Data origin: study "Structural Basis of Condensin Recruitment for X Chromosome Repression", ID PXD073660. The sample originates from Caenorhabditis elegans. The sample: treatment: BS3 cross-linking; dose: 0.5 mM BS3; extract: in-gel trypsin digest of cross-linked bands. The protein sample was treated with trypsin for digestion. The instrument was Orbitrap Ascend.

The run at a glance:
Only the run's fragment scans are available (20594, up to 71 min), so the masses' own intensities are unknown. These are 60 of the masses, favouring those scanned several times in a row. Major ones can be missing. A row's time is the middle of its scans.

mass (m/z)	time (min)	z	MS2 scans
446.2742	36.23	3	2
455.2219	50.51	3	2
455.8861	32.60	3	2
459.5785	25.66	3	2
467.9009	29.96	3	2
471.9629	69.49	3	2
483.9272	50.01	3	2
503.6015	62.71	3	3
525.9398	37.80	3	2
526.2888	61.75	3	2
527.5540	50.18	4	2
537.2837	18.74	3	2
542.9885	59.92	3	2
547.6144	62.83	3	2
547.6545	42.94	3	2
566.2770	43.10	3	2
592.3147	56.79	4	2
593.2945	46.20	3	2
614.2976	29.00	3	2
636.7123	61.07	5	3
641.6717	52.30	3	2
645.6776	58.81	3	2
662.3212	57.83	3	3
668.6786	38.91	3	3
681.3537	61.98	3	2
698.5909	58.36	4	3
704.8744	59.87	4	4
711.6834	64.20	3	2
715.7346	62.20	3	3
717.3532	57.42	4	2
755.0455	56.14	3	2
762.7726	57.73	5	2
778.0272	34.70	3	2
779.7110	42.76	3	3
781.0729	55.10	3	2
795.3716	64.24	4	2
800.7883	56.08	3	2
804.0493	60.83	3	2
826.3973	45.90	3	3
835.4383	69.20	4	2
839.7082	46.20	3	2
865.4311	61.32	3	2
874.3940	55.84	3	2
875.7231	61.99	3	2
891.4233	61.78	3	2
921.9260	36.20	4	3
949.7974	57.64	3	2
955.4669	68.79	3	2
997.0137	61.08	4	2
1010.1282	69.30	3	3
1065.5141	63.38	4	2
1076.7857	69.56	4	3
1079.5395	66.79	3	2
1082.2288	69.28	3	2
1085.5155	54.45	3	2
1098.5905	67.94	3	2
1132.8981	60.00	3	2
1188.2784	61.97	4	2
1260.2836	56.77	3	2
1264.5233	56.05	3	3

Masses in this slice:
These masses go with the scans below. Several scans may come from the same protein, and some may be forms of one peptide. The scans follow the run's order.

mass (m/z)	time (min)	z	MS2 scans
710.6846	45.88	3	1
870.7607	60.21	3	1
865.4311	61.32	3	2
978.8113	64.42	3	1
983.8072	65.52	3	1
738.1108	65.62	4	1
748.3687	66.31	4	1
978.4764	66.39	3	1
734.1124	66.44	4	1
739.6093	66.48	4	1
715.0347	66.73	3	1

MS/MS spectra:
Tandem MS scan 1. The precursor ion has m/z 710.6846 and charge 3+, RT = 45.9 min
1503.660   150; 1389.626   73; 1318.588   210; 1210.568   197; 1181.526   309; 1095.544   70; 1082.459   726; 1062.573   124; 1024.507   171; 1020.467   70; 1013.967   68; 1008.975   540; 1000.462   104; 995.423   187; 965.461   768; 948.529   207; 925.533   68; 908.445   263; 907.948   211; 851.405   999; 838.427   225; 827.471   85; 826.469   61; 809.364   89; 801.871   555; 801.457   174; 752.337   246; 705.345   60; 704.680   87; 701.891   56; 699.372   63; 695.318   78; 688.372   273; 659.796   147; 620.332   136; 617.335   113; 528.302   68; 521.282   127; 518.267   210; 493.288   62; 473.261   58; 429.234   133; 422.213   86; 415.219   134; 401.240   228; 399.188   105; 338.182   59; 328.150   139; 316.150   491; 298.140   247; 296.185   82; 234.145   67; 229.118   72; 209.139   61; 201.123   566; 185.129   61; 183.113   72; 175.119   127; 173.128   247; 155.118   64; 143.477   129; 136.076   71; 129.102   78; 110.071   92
Best match: LSDIVVNAHVSGEC(cam)ETMLR
Confidence: 99%
Labelled peaks:
  110.071 immonium H
  173.128 a2
  175.119 y1
  183.113 b2-H2O
  201.123 b2
  229.118 int. DI
  298.140 b3-H2O
  316.150 b3
  401.240 a4
  415.219 int. SDIV
  422.213 int. VNAH
  429.234 b4
  528.302 b5
  659.796 y11(2+)
  695.318 y12(2+)
  704.680 precursor-H2O(3+)
  752.337 y13(2+)
  801.871 y14(2+)
  809.364 y6
  851.405 y15(2+)
  907.948 y16(2+)
  908.445 y16(2+)+i
  965.461 y17(2+)
  995.423 y8
  1000.462 y18-NH3(2+)
  1008.975 y18(2+)
  1082.459 y9
  1181.526 y10
  1318.588 y11
  1389.626 y12
  1503.660 y13

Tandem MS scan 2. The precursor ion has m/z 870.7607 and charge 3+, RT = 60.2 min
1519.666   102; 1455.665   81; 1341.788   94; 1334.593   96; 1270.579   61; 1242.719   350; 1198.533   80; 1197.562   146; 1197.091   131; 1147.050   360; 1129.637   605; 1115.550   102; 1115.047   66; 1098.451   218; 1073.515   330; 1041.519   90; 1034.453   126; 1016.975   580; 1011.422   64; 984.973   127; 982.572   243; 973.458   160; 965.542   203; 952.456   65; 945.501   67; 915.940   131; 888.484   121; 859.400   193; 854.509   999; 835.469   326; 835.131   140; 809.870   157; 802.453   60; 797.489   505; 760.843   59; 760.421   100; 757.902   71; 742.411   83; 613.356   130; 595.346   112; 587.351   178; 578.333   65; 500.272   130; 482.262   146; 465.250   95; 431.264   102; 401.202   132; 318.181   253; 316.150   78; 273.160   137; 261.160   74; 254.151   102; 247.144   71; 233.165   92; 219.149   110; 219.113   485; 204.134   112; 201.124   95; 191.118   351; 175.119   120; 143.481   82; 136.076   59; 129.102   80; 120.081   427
Best match: FAVFLSDIVVNAHVSGEC(cam)ETM(ox)LR
Confidence: 99%
Labelled peaks:
  120.081 immonium F
  175.119 y1
  191.118 a2
  219.113 b2
  316.150 int. LSD
  318.181 b3
  431.264 int. AVFL
  465.250 b4
  578.333 b5
  809.870 y14(2+)
  859.400 y15(2+)
  915.940 y16(2+)
  984.973 y18-CH4SO(2+)
  1011.422 y8
  1016.975 y18(2+)
  1034.453 y9-CH4SO
  1041.519 y19-CH4SO(2+)
  1073.515 y19(2+)
  1098.451 y9
  1115.047 y20-CH4SO(2+)
  1115.550 y20-CH4SO(2+)+i
  1147.050 y20(2+)
  1270.579 y11-CH4SO
  1334.593 y11
  1455.665 y13-CH4SO
  1519.666 y13

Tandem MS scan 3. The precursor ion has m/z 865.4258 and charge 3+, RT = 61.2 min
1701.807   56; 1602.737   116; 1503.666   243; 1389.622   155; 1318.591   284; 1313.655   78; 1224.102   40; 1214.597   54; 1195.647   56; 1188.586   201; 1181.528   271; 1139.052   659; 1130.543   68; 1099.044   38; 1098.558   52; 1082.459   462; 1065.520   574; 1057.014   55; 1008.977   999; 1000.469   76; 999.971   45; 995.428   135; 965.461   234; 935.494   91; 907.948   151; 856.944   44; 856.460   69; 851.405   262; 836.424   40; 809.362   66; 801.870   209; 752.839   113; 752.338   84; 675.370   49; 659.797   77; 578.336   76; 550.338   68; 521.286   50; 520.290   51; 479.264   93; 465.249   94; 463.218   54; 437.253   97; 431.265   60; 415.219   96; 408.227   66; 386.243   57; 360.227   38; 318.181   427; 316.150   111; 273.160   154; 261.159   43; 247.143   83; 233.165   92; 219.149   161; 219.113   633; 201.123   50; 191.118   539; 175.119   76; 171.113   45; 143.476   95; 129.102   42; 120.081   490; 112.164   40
Compared with scan 2, this peptide measures about 16.00 Da lighter. Recurring here: that scan's b2, b3, b4, b5 and y1. Moved by the same mass, divided by the ion's charge: that scan's y8 to 995.428, y9 to 1082.459, y11 to 1318.591, y13 to 1503.666, y14(2+) to 801.870.
Best match: FAVFLSDIVVNAHVSGEC(cam)ETMLR
Confidence: 99%
Labelled peaks:
  120.081 immonium F
  171.113 int. AV
  175.119 y1
  191.118 a2
  201.123 int. LS
  219.113 b2
  219.149 int. VF-CO
  233.165 int. FL-CO
  247.143 int. VF
  261.159 int. FL
  316.150 int. LSD
  318.181 b3
  360.227 int. VFL
  415.219 int. SDIV
  431.265 int. AVFL
  437.253 a4
  463.218 int. FLSD
  465.249 b4
  520.290 y4
  550.338 a5
  578.336 b5
  659.797 y11(2+)
  752.338 y13(2+)
  752.839 y13(2+)+i
  801.870 y14(2+)
  809.362 y6
  851.405 y15(2+)
  907.948 y16(2+)
  965.461 y17(2+)
  995.428 y8
  999.971 y18-H2O(2+)
  1000.469 y18-NH3(2+)
  1008.977 y18(2+)
  1057.014 y19-NH3(2+)
  1065.520 y19(2+)
  1082.459 y9
  1130.543 y20-NH3(2+)
  1139.052 y20(2+)
  1181.528 y10
  1188.586 y21(2+)
  1224.102 y22(2+)
  1318.591 y11
  1389.622 y12
  1503.666 y13
  1602.737 y14
  1701.807 y15

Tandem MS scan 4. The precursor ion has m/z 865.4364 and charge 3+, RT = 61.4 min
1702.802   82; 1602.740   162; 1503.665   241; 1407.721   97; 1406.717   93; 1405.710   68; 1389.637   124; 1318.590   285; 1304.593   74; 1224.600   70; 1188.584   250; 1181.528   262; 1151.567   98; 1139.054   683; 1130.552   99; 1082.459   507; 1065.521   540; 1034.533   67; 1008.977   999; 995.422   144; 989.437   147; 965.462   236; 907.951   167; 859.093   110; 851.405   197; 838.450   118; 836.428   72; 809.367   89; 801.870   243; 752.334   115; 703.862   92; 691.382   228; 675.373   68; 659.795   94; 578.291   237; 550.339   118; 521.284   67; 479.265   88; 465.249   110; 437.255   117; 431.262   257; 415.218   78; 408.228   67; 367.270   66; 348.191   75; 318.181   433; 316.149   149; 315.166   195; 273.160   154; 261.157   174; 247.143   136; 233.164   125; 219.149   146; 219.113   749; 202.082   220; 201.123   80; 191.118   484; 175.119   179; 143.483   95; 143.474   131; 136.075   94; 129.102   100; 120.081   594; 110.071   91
The same precursor as scan 3 and at about the same time. The peaks in common include that scan's y14(2+), y15(2+), y16(2+), y17(2+), y18(2+), y19(2+), y20(2+) and y21(2+).
Best match: FAVFLSDIVVNAHVSGEC(cam)ETMLR
Confidence: 90%
Labelled peaks:
  110.071 immonium H
  120.081 immonium F
  175.119 y1
  191.118 a2
  201.123 int. LS
  219.113 b2
  219.149 int. VF-CO
  247.143 int. VF
  316.149 int. LSD
  318.181 b3
  348.191 int. FLS
  415.218 int. SDIV
  431.262 int. AVFL
  437.255 a4
  465.249 b4
  659.795 y11(2+)
  752.334 y13(2+)
  801.870 y14(2+)
  809.367 y6
  851.405 y15(2+)
  907.951 y16(2+)
  965.462 y17(2+)
  995.422 y8
  1008.977 y18(2+)
  1065.521 y19(2+)
  1082.459 y9
  1139.054 y20(2+)
  1181.528 y10
  1188.584 y21(2+)
  1318.590 y11
  1389.637 y12
  1503.665 y13
  1602.740 y14

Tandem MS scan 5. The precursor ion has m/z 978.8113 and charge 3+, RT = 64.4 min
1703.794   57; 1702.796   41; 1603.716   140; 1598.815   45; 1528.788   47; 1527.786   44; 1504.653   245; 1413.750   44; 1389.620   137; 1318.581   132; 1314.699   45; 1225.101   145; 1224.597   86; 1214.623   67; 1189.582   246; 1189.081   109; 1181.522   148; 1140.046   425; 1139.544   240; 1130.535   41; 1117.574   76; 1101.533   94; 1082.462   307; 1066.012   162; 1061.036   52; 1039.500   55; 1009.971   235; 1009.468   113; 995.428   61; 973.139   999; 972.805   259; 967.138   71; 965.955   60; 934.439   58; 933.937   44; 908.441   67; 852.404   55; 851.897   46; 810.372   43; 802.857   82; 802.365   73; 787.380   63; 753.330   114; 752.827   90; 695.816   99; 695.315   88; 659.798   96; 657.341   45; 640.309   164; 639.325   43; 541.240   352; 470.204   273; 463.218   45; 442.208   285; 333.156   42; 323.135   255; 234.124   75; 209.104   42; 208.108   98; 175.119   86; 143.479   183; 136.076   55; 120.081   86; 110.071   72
Relative to scan 4, this peptide measures about 340.12 Da heavier. Recurring here: that scan's y1, y8, y9, y10, y11, y11(2+) and y12.
Best match: QPNFAVFLSDIVVN(deam)AHVSGEC(cam)ETMLR
Confidence: 99%
Labelled peaks:
  110.071 immonium H
  120.081 immonium F
  175.119 y1
  208.108 b2-H2O
  209.104 int. AH
  323.135 b3-NH3
  333.156 int. NFA
  463.218 int. FLSD
  470.204 b4-NH3
  541.240 b5-NH3
  639.325 b6-H2O
  640.309 b6-NH3
  657.341 b6
  659.798 y11(2+)
  695.315 y12(2+)
  695.816 y12(2+)+i
  752.827 y13(2+)
  753.330 y13(2+)+i
  787.380 b7-NH3
  802.365 y14(2+)
  851.897 y15(2+)
  852.404 y15(2+)+i
  908.441 y16(2+)
  965.955 y17(2+)
  972.805 precursor-H2O(3+)
  973.139 precursor-NH3(3+)
  995.428 y8
  1009.468 y18(2+)
  1009.971 y18(2+)+i
  1066.012 y19(2+)
  1082.462 y9
  1101.533 b10-H2O
  1130.535 y20-H2O(2+)
  1139.544 y20(2+)
  1140.046 y20(2+)+i
  1181.522 y10
  1189.081 y21(2+)
  1189.582 y21(2+)+i
  1214.623 b11-H2O
  1224.597 y22(2+)
  1225.101 y22(2+)+i
  1318.581 y11
  1389.620 y12
  1413.750 b13-NH3
  1504.653 y13
  1527.786 b14-H2O
  1528.788 b14-H2O+i
  1598.815 b15-H2O
  1603.716 y14
  1702.796 y15
  1703.794 y15+i

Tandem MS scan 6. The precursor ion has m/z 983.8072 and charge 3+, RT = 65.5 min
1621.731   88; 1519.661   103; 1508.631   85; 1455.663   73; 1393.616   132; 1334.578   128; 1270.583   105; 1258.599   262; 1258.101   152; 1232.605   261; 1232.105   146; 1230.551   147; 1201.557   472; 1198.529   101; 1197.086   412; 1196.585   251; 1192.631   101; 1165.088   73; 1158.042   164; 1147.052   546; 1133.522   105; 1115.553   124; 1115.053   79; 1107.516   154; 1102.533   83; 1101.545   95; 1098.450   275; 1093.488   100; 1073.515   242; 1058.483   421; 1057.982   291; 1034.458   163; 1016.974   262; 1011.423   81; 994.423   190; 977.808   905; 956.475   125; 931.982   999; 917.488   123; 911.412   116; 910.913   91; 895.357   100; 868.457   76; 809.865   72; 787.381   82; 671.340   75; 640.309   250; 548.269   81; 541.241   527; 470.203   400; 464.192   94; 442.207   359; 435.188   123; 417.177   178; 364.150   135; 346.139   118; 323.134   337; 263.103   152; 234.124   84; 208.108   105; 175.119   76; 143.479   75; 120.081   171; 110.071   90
Compared with scan 2, the neutral mass is about 339.14 Da heavier. The peaks in common include that scan's y8, y9, y11, y13, y14(2+), y18(2+), y19(2+) and y20(2+). Shifted by that mass: scan 2's b5 to 917.488 (b8 here).
Best match: QPNFAVFLSDIVVNAHVSGEC(cam)ETM(ox)LR
Confidence: 90%
Labelled peaks:
  110.071 immonium H
  120.081 immonium F
  175.119 y1
  208.108 b2-H2O
  323.134 b3-NH3
  470.203 b4-NH3
  541.241 b5-NH3
  640.309 b6-NH3
  787.381 b7-NH3
  809.865 y14(2+)
  917.488 b8
  977.808 precursor-H2O(3+)
  1011.423 y8
  1016.974 y18(2+)
  1034.458 y9-CH4SO
  1073.515 y19(2+)
  1098.450 y9
  1101.545 b10-H2O
  1115.053 y20-CH4SO(2+)
  1115.553 y20-CH4SO(2+)+i
  1133.522 y10-CH4SO
  1147.052 y20(2+)
  1196.585 y21(2+)
  1197.086 y21(2+)+i
  1232.105 y22(2+)
  1232.605 y22(2+)+i
  1258.101 b23(2+)
  1258.599 b23(2+)+i
  1270.583 y11-CH4SO
  1334.578 y11
  1455.663 y13-CH4SO
  1519.661 y13
Apparently also in the isolation window: FDTAISTVFFAQLDYHVVQTSDEC(cam)R (3+), giving b2 263.103, b3 364.150, b4 435.188, y3 464.192, b5 548.269, y7 895.357, y8 994.423, y9 1093.488, y10 1230.551, y11 1393.616, y13 1621.731

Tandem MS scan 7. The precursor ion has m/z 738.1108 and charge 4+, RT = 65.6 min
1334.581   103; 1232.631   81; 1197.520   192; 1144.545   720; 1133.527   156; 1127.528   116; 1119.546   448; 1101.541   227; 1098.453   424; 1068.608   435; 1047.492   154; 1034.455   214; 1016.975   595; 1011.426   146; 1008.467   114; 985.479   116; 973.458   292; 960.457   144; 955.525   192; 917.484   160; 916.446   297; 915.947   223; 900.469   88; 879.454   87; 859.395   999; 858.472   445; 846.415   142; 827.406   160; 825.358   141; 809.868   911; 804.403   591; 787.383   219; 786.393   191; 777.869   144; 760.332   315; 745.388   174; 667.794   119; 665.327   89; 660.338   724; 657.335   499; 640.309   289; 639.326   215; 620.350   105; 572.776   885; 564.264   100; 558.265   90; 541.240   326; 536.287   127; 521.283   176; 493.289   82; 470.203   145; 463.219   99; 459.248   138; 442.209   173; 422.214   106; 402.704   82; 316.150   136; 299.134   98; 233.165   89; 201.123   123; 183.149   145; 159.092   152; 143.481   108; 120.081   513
The same neutral mass as scan 6, in a different charge state and at about the same time. The peaks in common include scan 6's b8, y8, y9, y11, y14(2+) and y18(2+).
Best match: QPNFAVFLSDIVVNAHVSGEC(cam)ETM(ox)LR
Confidence: 99%
Labelled peaks:
  120.081 immonium F
  201.123 int. LS
  316.150 int. LSD
  422.214 int. VNAH
  463.219 int. FLSD
  470.203 b4-NH3
  536.287 y4
  541.240 b5-NH3
  558.265 b5
  639.326 b6-H2O
  640.309 b6-NH3
  657.335 b6
  665.327 y5
  667.794 y11(2+)
  760.332 y13(2+)
  777.869 y14-CH4SO(2+)
  786.393 b7-H2O
  787.383 b7-NH3
  804.403 b7
  809.868 y14(2+)
  825.358 y6
  827.406 y15-CH4SO(2+)
  859.395 y15(2+)
  900.469 b8-NH3
  915.947 y16(2+)
  916.446 y16(2+)+i
  917.484 b8
  973.458 y17(2+)
  1008.467 y18-NH3(2+)
  1011.426 y8
  1016.975 y18(2+)
  1034.455 y9-CH4SO
  1098.453 y9
  1101.541 b10-H2O
  1119.546 b10
  1133.527 y10-CH4SO
  1197.520 y10
  1232.631 b11
  1334.581 y11
Apparently also in the isolation window: GLGFLQEIPIPSNWPVDAMK (3+), giving y6 660.338, b7 745.388, y7 846.415, b8 858.472, b9 955.525, y8 960.457, y9 1047.492, b10 1068.608, y10 1144.545

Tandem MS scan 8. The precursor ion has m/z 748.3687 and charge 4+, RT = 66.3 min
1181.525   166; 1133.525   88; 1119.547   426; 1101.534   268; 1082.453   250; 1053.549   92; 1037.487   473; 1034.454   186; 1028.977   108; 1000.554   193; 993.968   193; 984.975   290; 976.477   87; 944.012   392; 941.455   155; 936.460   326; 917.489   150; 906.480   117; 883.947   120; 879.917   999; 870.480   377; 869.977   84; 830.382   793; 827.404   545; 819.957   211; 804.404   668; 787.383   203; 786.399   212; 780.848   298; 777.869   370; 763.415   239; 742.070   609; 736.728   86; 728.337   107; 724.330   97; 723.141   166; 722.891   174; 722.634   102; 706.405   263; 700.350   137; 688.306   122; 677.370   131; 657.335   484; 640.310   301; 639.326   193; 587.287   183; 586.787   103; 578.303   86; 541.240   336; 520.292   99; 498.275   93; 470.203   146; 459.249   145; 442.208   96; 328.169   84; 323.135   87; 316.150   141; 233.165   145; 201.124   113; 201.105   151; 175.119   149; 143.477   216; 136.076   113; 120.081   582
Relative to scan 7, this peptide measures about 41.03 Da heavier. Recurring here: scan 7's b6, b7, b8 and b10. Shifted by that mass, divided by the ion's charge: that scan's y11(2+) to 688.306, y13(2+) to 780.848, y14(2+) to 830.382, y15(2+) to 879.917, y16(2+) to 936.460.
Best match: QPNFAVFLSDIVVNAH(cam)VSGEC(cam)ETMLR
Confidence: 90%
Labelled peaks:
  120.081 immonium F
  175.119 y1
  201.124 int. LS
  316.150 int. LSD
  323.135 b3-NH3
  470.203 b4-NH3
  520.292 y4
  541.240 b5-NH3
  639.326 b6-H2O
  640.310 b6-NH3
  657.335 b6
  688.306 y11(2+)
  780.848 y13(2+)
  786.399 b7-H2O
  787.383 b7-NH3
  804.404 b7
  830.382 y14(2+)
  879.917 y15(2+)
  917.489 b8
  936.460 y16(2+)
  984.975 y17-H2O(2+)
  993.968 y17(2+)
  1028.977 y18-NH3(2+)
  1037.487 y18(2+)
  1082.453 y9
  1101.534 b10-H2O
  1119.547 b10
  1181.525 y10

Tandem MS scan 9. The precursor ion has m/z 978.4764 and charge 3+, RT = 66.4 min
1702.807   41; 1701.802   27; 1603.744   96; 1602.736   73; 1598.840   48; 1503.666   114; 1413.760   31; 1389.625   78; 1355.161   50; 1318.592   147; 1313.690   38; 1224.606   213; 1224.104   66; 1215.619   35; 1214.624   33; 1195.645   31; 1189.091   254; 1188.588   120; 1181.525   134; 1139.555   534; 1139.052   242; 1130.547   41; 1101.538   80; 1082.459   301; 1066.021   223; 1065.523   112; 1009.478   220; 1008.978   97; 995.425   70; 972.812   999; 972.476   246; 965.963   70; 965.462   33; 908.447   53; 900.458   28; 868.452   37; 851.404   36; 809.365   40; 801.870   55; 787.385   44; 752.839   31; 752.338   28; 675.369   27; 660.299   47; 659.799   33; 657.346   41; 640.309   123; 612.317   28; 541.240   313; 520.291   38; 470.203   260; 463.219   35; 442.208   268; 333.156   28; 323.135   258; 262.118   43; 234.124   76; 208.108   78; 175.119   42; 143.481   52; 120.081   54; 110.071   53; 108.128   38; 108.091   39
Compared with scan 8, this peptide measures about 57.04 Da lighter. Shared peaks include scan 8's y1, y4, y9 and y10. Moved by the same mass, divided by the ion's charge: scan 8's y11(2+) to 659.799, y13(2+) to 752.338, y14(2+) to 801.870, y15(2+) to 851.404, y17(2+) to 965.462.
Best match: QPNFAVFLSDIVVNAHVSGEC(cam)ETMLR
Confidence: 99%
Labelled peaks:
  110.071 immonium H
  120.081 immonium F
  175.119 y1
  208.108 b2-H2O
  234.124 int. NF-CO
  262.118 int. NF
  323.135 b3-NH3
  333.156 int. NFA
  463.219 int. FLSD
  470.203 b4-NH3
  520.291 y4
  541.240 b5-NH3
  640.309 b6-NH3
  659.799 y11(2+)
  660.299 y11(2+)+i
  752.338 y13(2+)
  752.839 y13(2+)+i
  787.385 b7-NH3
  801.870 y14(2+)
  809.365 y6
  851.404 y15(2+)
  868.452 b16-NH3(2+)
  900.458 b8-NH3
  965.462 y17(2+)
  965.963 y17(2+)+i
  972.476 precursor-H2O(3+)
  972.812 precursor-NH3(3+)
  995.425 y8
  1008.978 y18(2+)
  1009.478 y18(2+)+i
  1065.523 y19(2+)
  1066.021 y19(2+)+i
  1082.459 y9
  1101.538 b10-H2O
  1130.547 y20-NH3(2+)
  1139.052 y20(2+)
  1139.555 y20(2+)+i
  1181.525 y10
  1188.588 y21(2+)
  1189.091 y21(2+)+i
  1214.624 b11-H2O
  1215.619 b11-H2O+i
  1224.104 y22(2+)
  1313.690 b12-H2O
  1318.592 y11
  1389.625 y12
  1503.666 y13
  1602.736 y14
  1603.744 y14+i
  1701.802 y15
  1702.807 y15+i

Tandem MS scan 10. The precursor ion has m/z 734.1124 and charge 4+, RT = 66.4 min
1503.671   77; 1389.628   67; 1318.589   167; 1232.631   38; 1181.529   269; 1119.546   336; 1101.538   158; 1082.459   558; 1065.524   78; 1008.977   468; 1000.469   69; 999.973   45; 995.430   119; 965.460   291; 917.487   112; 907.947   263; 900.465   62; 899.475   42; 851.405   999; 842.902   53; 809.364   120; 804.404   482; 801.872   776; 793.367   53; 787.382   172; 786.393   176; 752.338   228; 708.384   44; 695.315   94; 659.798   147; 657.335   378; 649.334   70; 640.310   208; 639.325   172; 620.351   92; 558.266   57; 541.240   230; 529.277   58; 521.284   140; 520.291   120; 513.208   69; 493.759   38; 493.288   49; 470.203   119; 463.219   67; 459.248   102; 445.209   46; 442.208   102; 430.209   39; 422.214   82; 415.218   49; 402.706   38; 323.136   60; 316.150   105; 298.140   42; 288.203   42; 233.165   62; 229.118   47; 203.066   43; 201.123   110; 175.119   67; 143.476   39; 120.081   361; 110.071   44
Same neutral mass as scan 9, at another charge and at about the same time. Recurring here: that scan's y12, y13, y13(2+), y14(2+), y15(2+), y17(2+), y18(2+) and y19(2+).
Best match: QPNFAVFLSDIVVNAHVSGEC(cam)ETMLR
Confidence: 99%
Labelled peaks:
  110.071 immonium H
  120.081 immonium F
  175.119 y1
  201.123 int. LS
  203.066 int. SD
  229.118 int. DI
  288.203 y2
  298.140 int. LSD-H2O
  316.150 int. LSD
  323.136 b3-NH3
  415.218 int. SDIV
  422.214 int. VNAH
  430.209 int. PNFA
  463.219 int. FLSD
  470.203 b4-NH3
  520.291 y4
  529.277 int. PNFAV
  541.240 b5-NH3
  558.266 b5
  639.325 b6-H2O
  640.310 b6-NH3
  649.334 y5
  657.335 b6
  659.798 y11(2+)
  695.315 y12(2+)
  752.338 y13(2+)
  786.393 b7-H2O
  787.382 b7-NH3
  801.872 y14(2+)
  804.404 b7
  809.364 y6
  851.405 y15(2+)
  899.475 b8-H2O
  900.465 b8-NH3
  907.947 y16(2+)
  917.487 b8
  965.460 y17(2+)
  995.430 y8
  999.973 y18-H2O(2+)
  1000.469 y18-NH3(2+)
  1008.977 y18(2+)
  1065.524 y19(2+)
  1082.459 y9
  1101.538 b10-H2O
  1119.546 b10
  1181.529 y10
  1232.631 b11
  1318.589 y11
  1389.628 y12
  1503.671 y13

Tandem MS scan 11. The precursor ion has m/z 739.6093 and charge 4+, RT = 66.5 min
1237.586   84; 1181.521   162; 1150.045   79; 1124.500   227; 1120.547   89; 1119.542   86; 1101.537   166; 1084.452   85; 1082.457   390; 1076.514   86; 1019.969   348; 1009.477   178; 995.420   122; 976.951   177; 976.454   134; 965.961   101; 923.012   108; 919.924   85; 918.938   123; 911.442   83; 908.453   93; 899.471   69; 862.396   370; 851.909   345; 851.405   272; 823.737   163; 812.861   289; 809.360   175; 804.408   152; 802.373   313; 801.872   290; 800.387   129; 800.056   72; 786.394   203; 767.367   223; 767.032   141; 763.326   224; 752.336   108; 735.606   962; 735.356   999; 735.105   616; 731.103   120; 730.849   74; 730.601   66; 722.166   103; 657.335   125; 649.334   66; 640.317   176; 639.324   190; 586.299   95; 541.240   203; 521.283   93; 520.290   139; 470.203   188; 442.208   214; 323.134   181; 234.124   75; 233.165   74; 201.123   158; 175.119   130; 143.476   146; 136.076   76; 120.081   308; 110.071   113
Best match: none found

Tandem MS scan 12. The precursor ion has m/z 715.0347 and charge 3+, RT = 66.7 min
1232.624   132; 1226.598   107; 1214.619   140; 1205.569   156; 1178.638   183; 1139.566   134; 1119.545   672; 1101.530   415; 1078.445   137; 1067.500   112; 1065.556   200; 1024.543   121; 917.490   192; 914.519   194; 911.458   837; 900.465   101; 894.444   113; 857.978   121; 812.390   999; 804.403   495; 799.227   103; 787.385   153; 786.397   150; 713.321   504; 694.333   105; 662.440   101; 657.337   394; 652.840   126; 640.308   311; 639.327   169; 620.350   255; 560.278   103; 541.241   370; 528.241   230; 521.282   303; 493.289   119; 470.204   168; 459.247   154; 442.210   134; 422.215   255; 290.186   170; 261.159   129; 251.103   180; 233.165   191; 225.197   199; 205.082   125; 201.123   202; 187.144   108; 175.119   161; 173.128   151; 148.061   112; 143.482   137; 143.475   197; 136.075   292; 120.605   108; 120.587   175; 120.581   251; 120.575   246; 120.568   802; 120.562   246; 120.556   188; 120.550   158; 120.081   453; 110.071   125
Compared with scan 10, this peptide measures about 790.34 Da lighter. The peaks in common include scan 10's b6, b7, b8, b10 and b11. Moved by the same mass: scan 10's y11 to 528.241 (y5 here), y13 to 713.321 (y7 here).
Best match: QPNFAVFLSDIVVNAHVSGE
Confidence: 99%
Labelled peaks:
  110.071 immonium H
  120.081 immonium F
  148.061 y1
  173.128 int. LS-CO
  201.123 int. LS
  205.082 y2
  233.165 int. FL-CO
  261.159 int. FL
  422.215 int. VNAH
  470.204 b4-NH3
  528.241 y5
  541.241 b5-NH3
  639.327 b6-H2O
  640.308 b6-NH3
  657.337 b6
  713.321 y7
  786.397 b7-H2O
  787.385 b7-NH3
  804.403 b7
  812.390 y8
  900.465 b8-NH3
  911.458 y9
  917.490 b8
  1024.543 y10
  1101.530 b10-H2O
  1119.545 b10
  1139.566 y11
  1214.619 b11-H2O
  1226.598 y12
  1232.624 b11

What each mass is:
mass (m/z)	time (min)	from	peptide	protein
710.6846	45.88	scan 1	LSDIVVNAHVSGEC(cam)ETMLR	capg-1
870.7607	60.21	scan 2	FAVFLSDIVVNAHVSGEC(cam)ETM(ox)LR	capg-1
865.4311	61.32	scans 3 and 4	FAVFLSDIVVNAHVSGEC(cam)ETMLR	capg-1
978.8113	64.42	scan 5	QPNFAVFLSDIVVN(deam)AHVSGEC(cam)ETMLR	capg-1
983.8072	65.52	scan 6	QPNFAVFLSDIVVNAHVSGEC(cam)ETM(ox)LR	capg-1
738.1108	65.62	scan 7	QPNFAVFLSDIVVNAHVSGEC(cam)ETM(ox)LR	capg-1
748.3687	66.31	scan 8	QPNFAVFLSDIVVNAH(cam)VSGEC(cam)ETMLR	capg-1
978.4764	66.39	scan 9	QPNFAVFLSDIVVNAHVSGEC(cam)ETMLR	capg-1
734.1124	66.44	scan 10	QPNFAVFLSDIVVNAHVSGEC(cam)ETMLR	capg-1
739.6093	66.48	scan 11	unlabelled	-
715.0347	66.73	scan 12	QPNFAVFLSDIVVNAHVSGE	capg-1

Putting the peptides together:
- Scans 1, 2, 3, 4, 5, 6, 7, 8, 9, 10 and 12: 4 peptides of Condensin complex subunit capg-1 (capg-1, G5EFJ4). These scans cover residues 799-824 of its 1153 residues.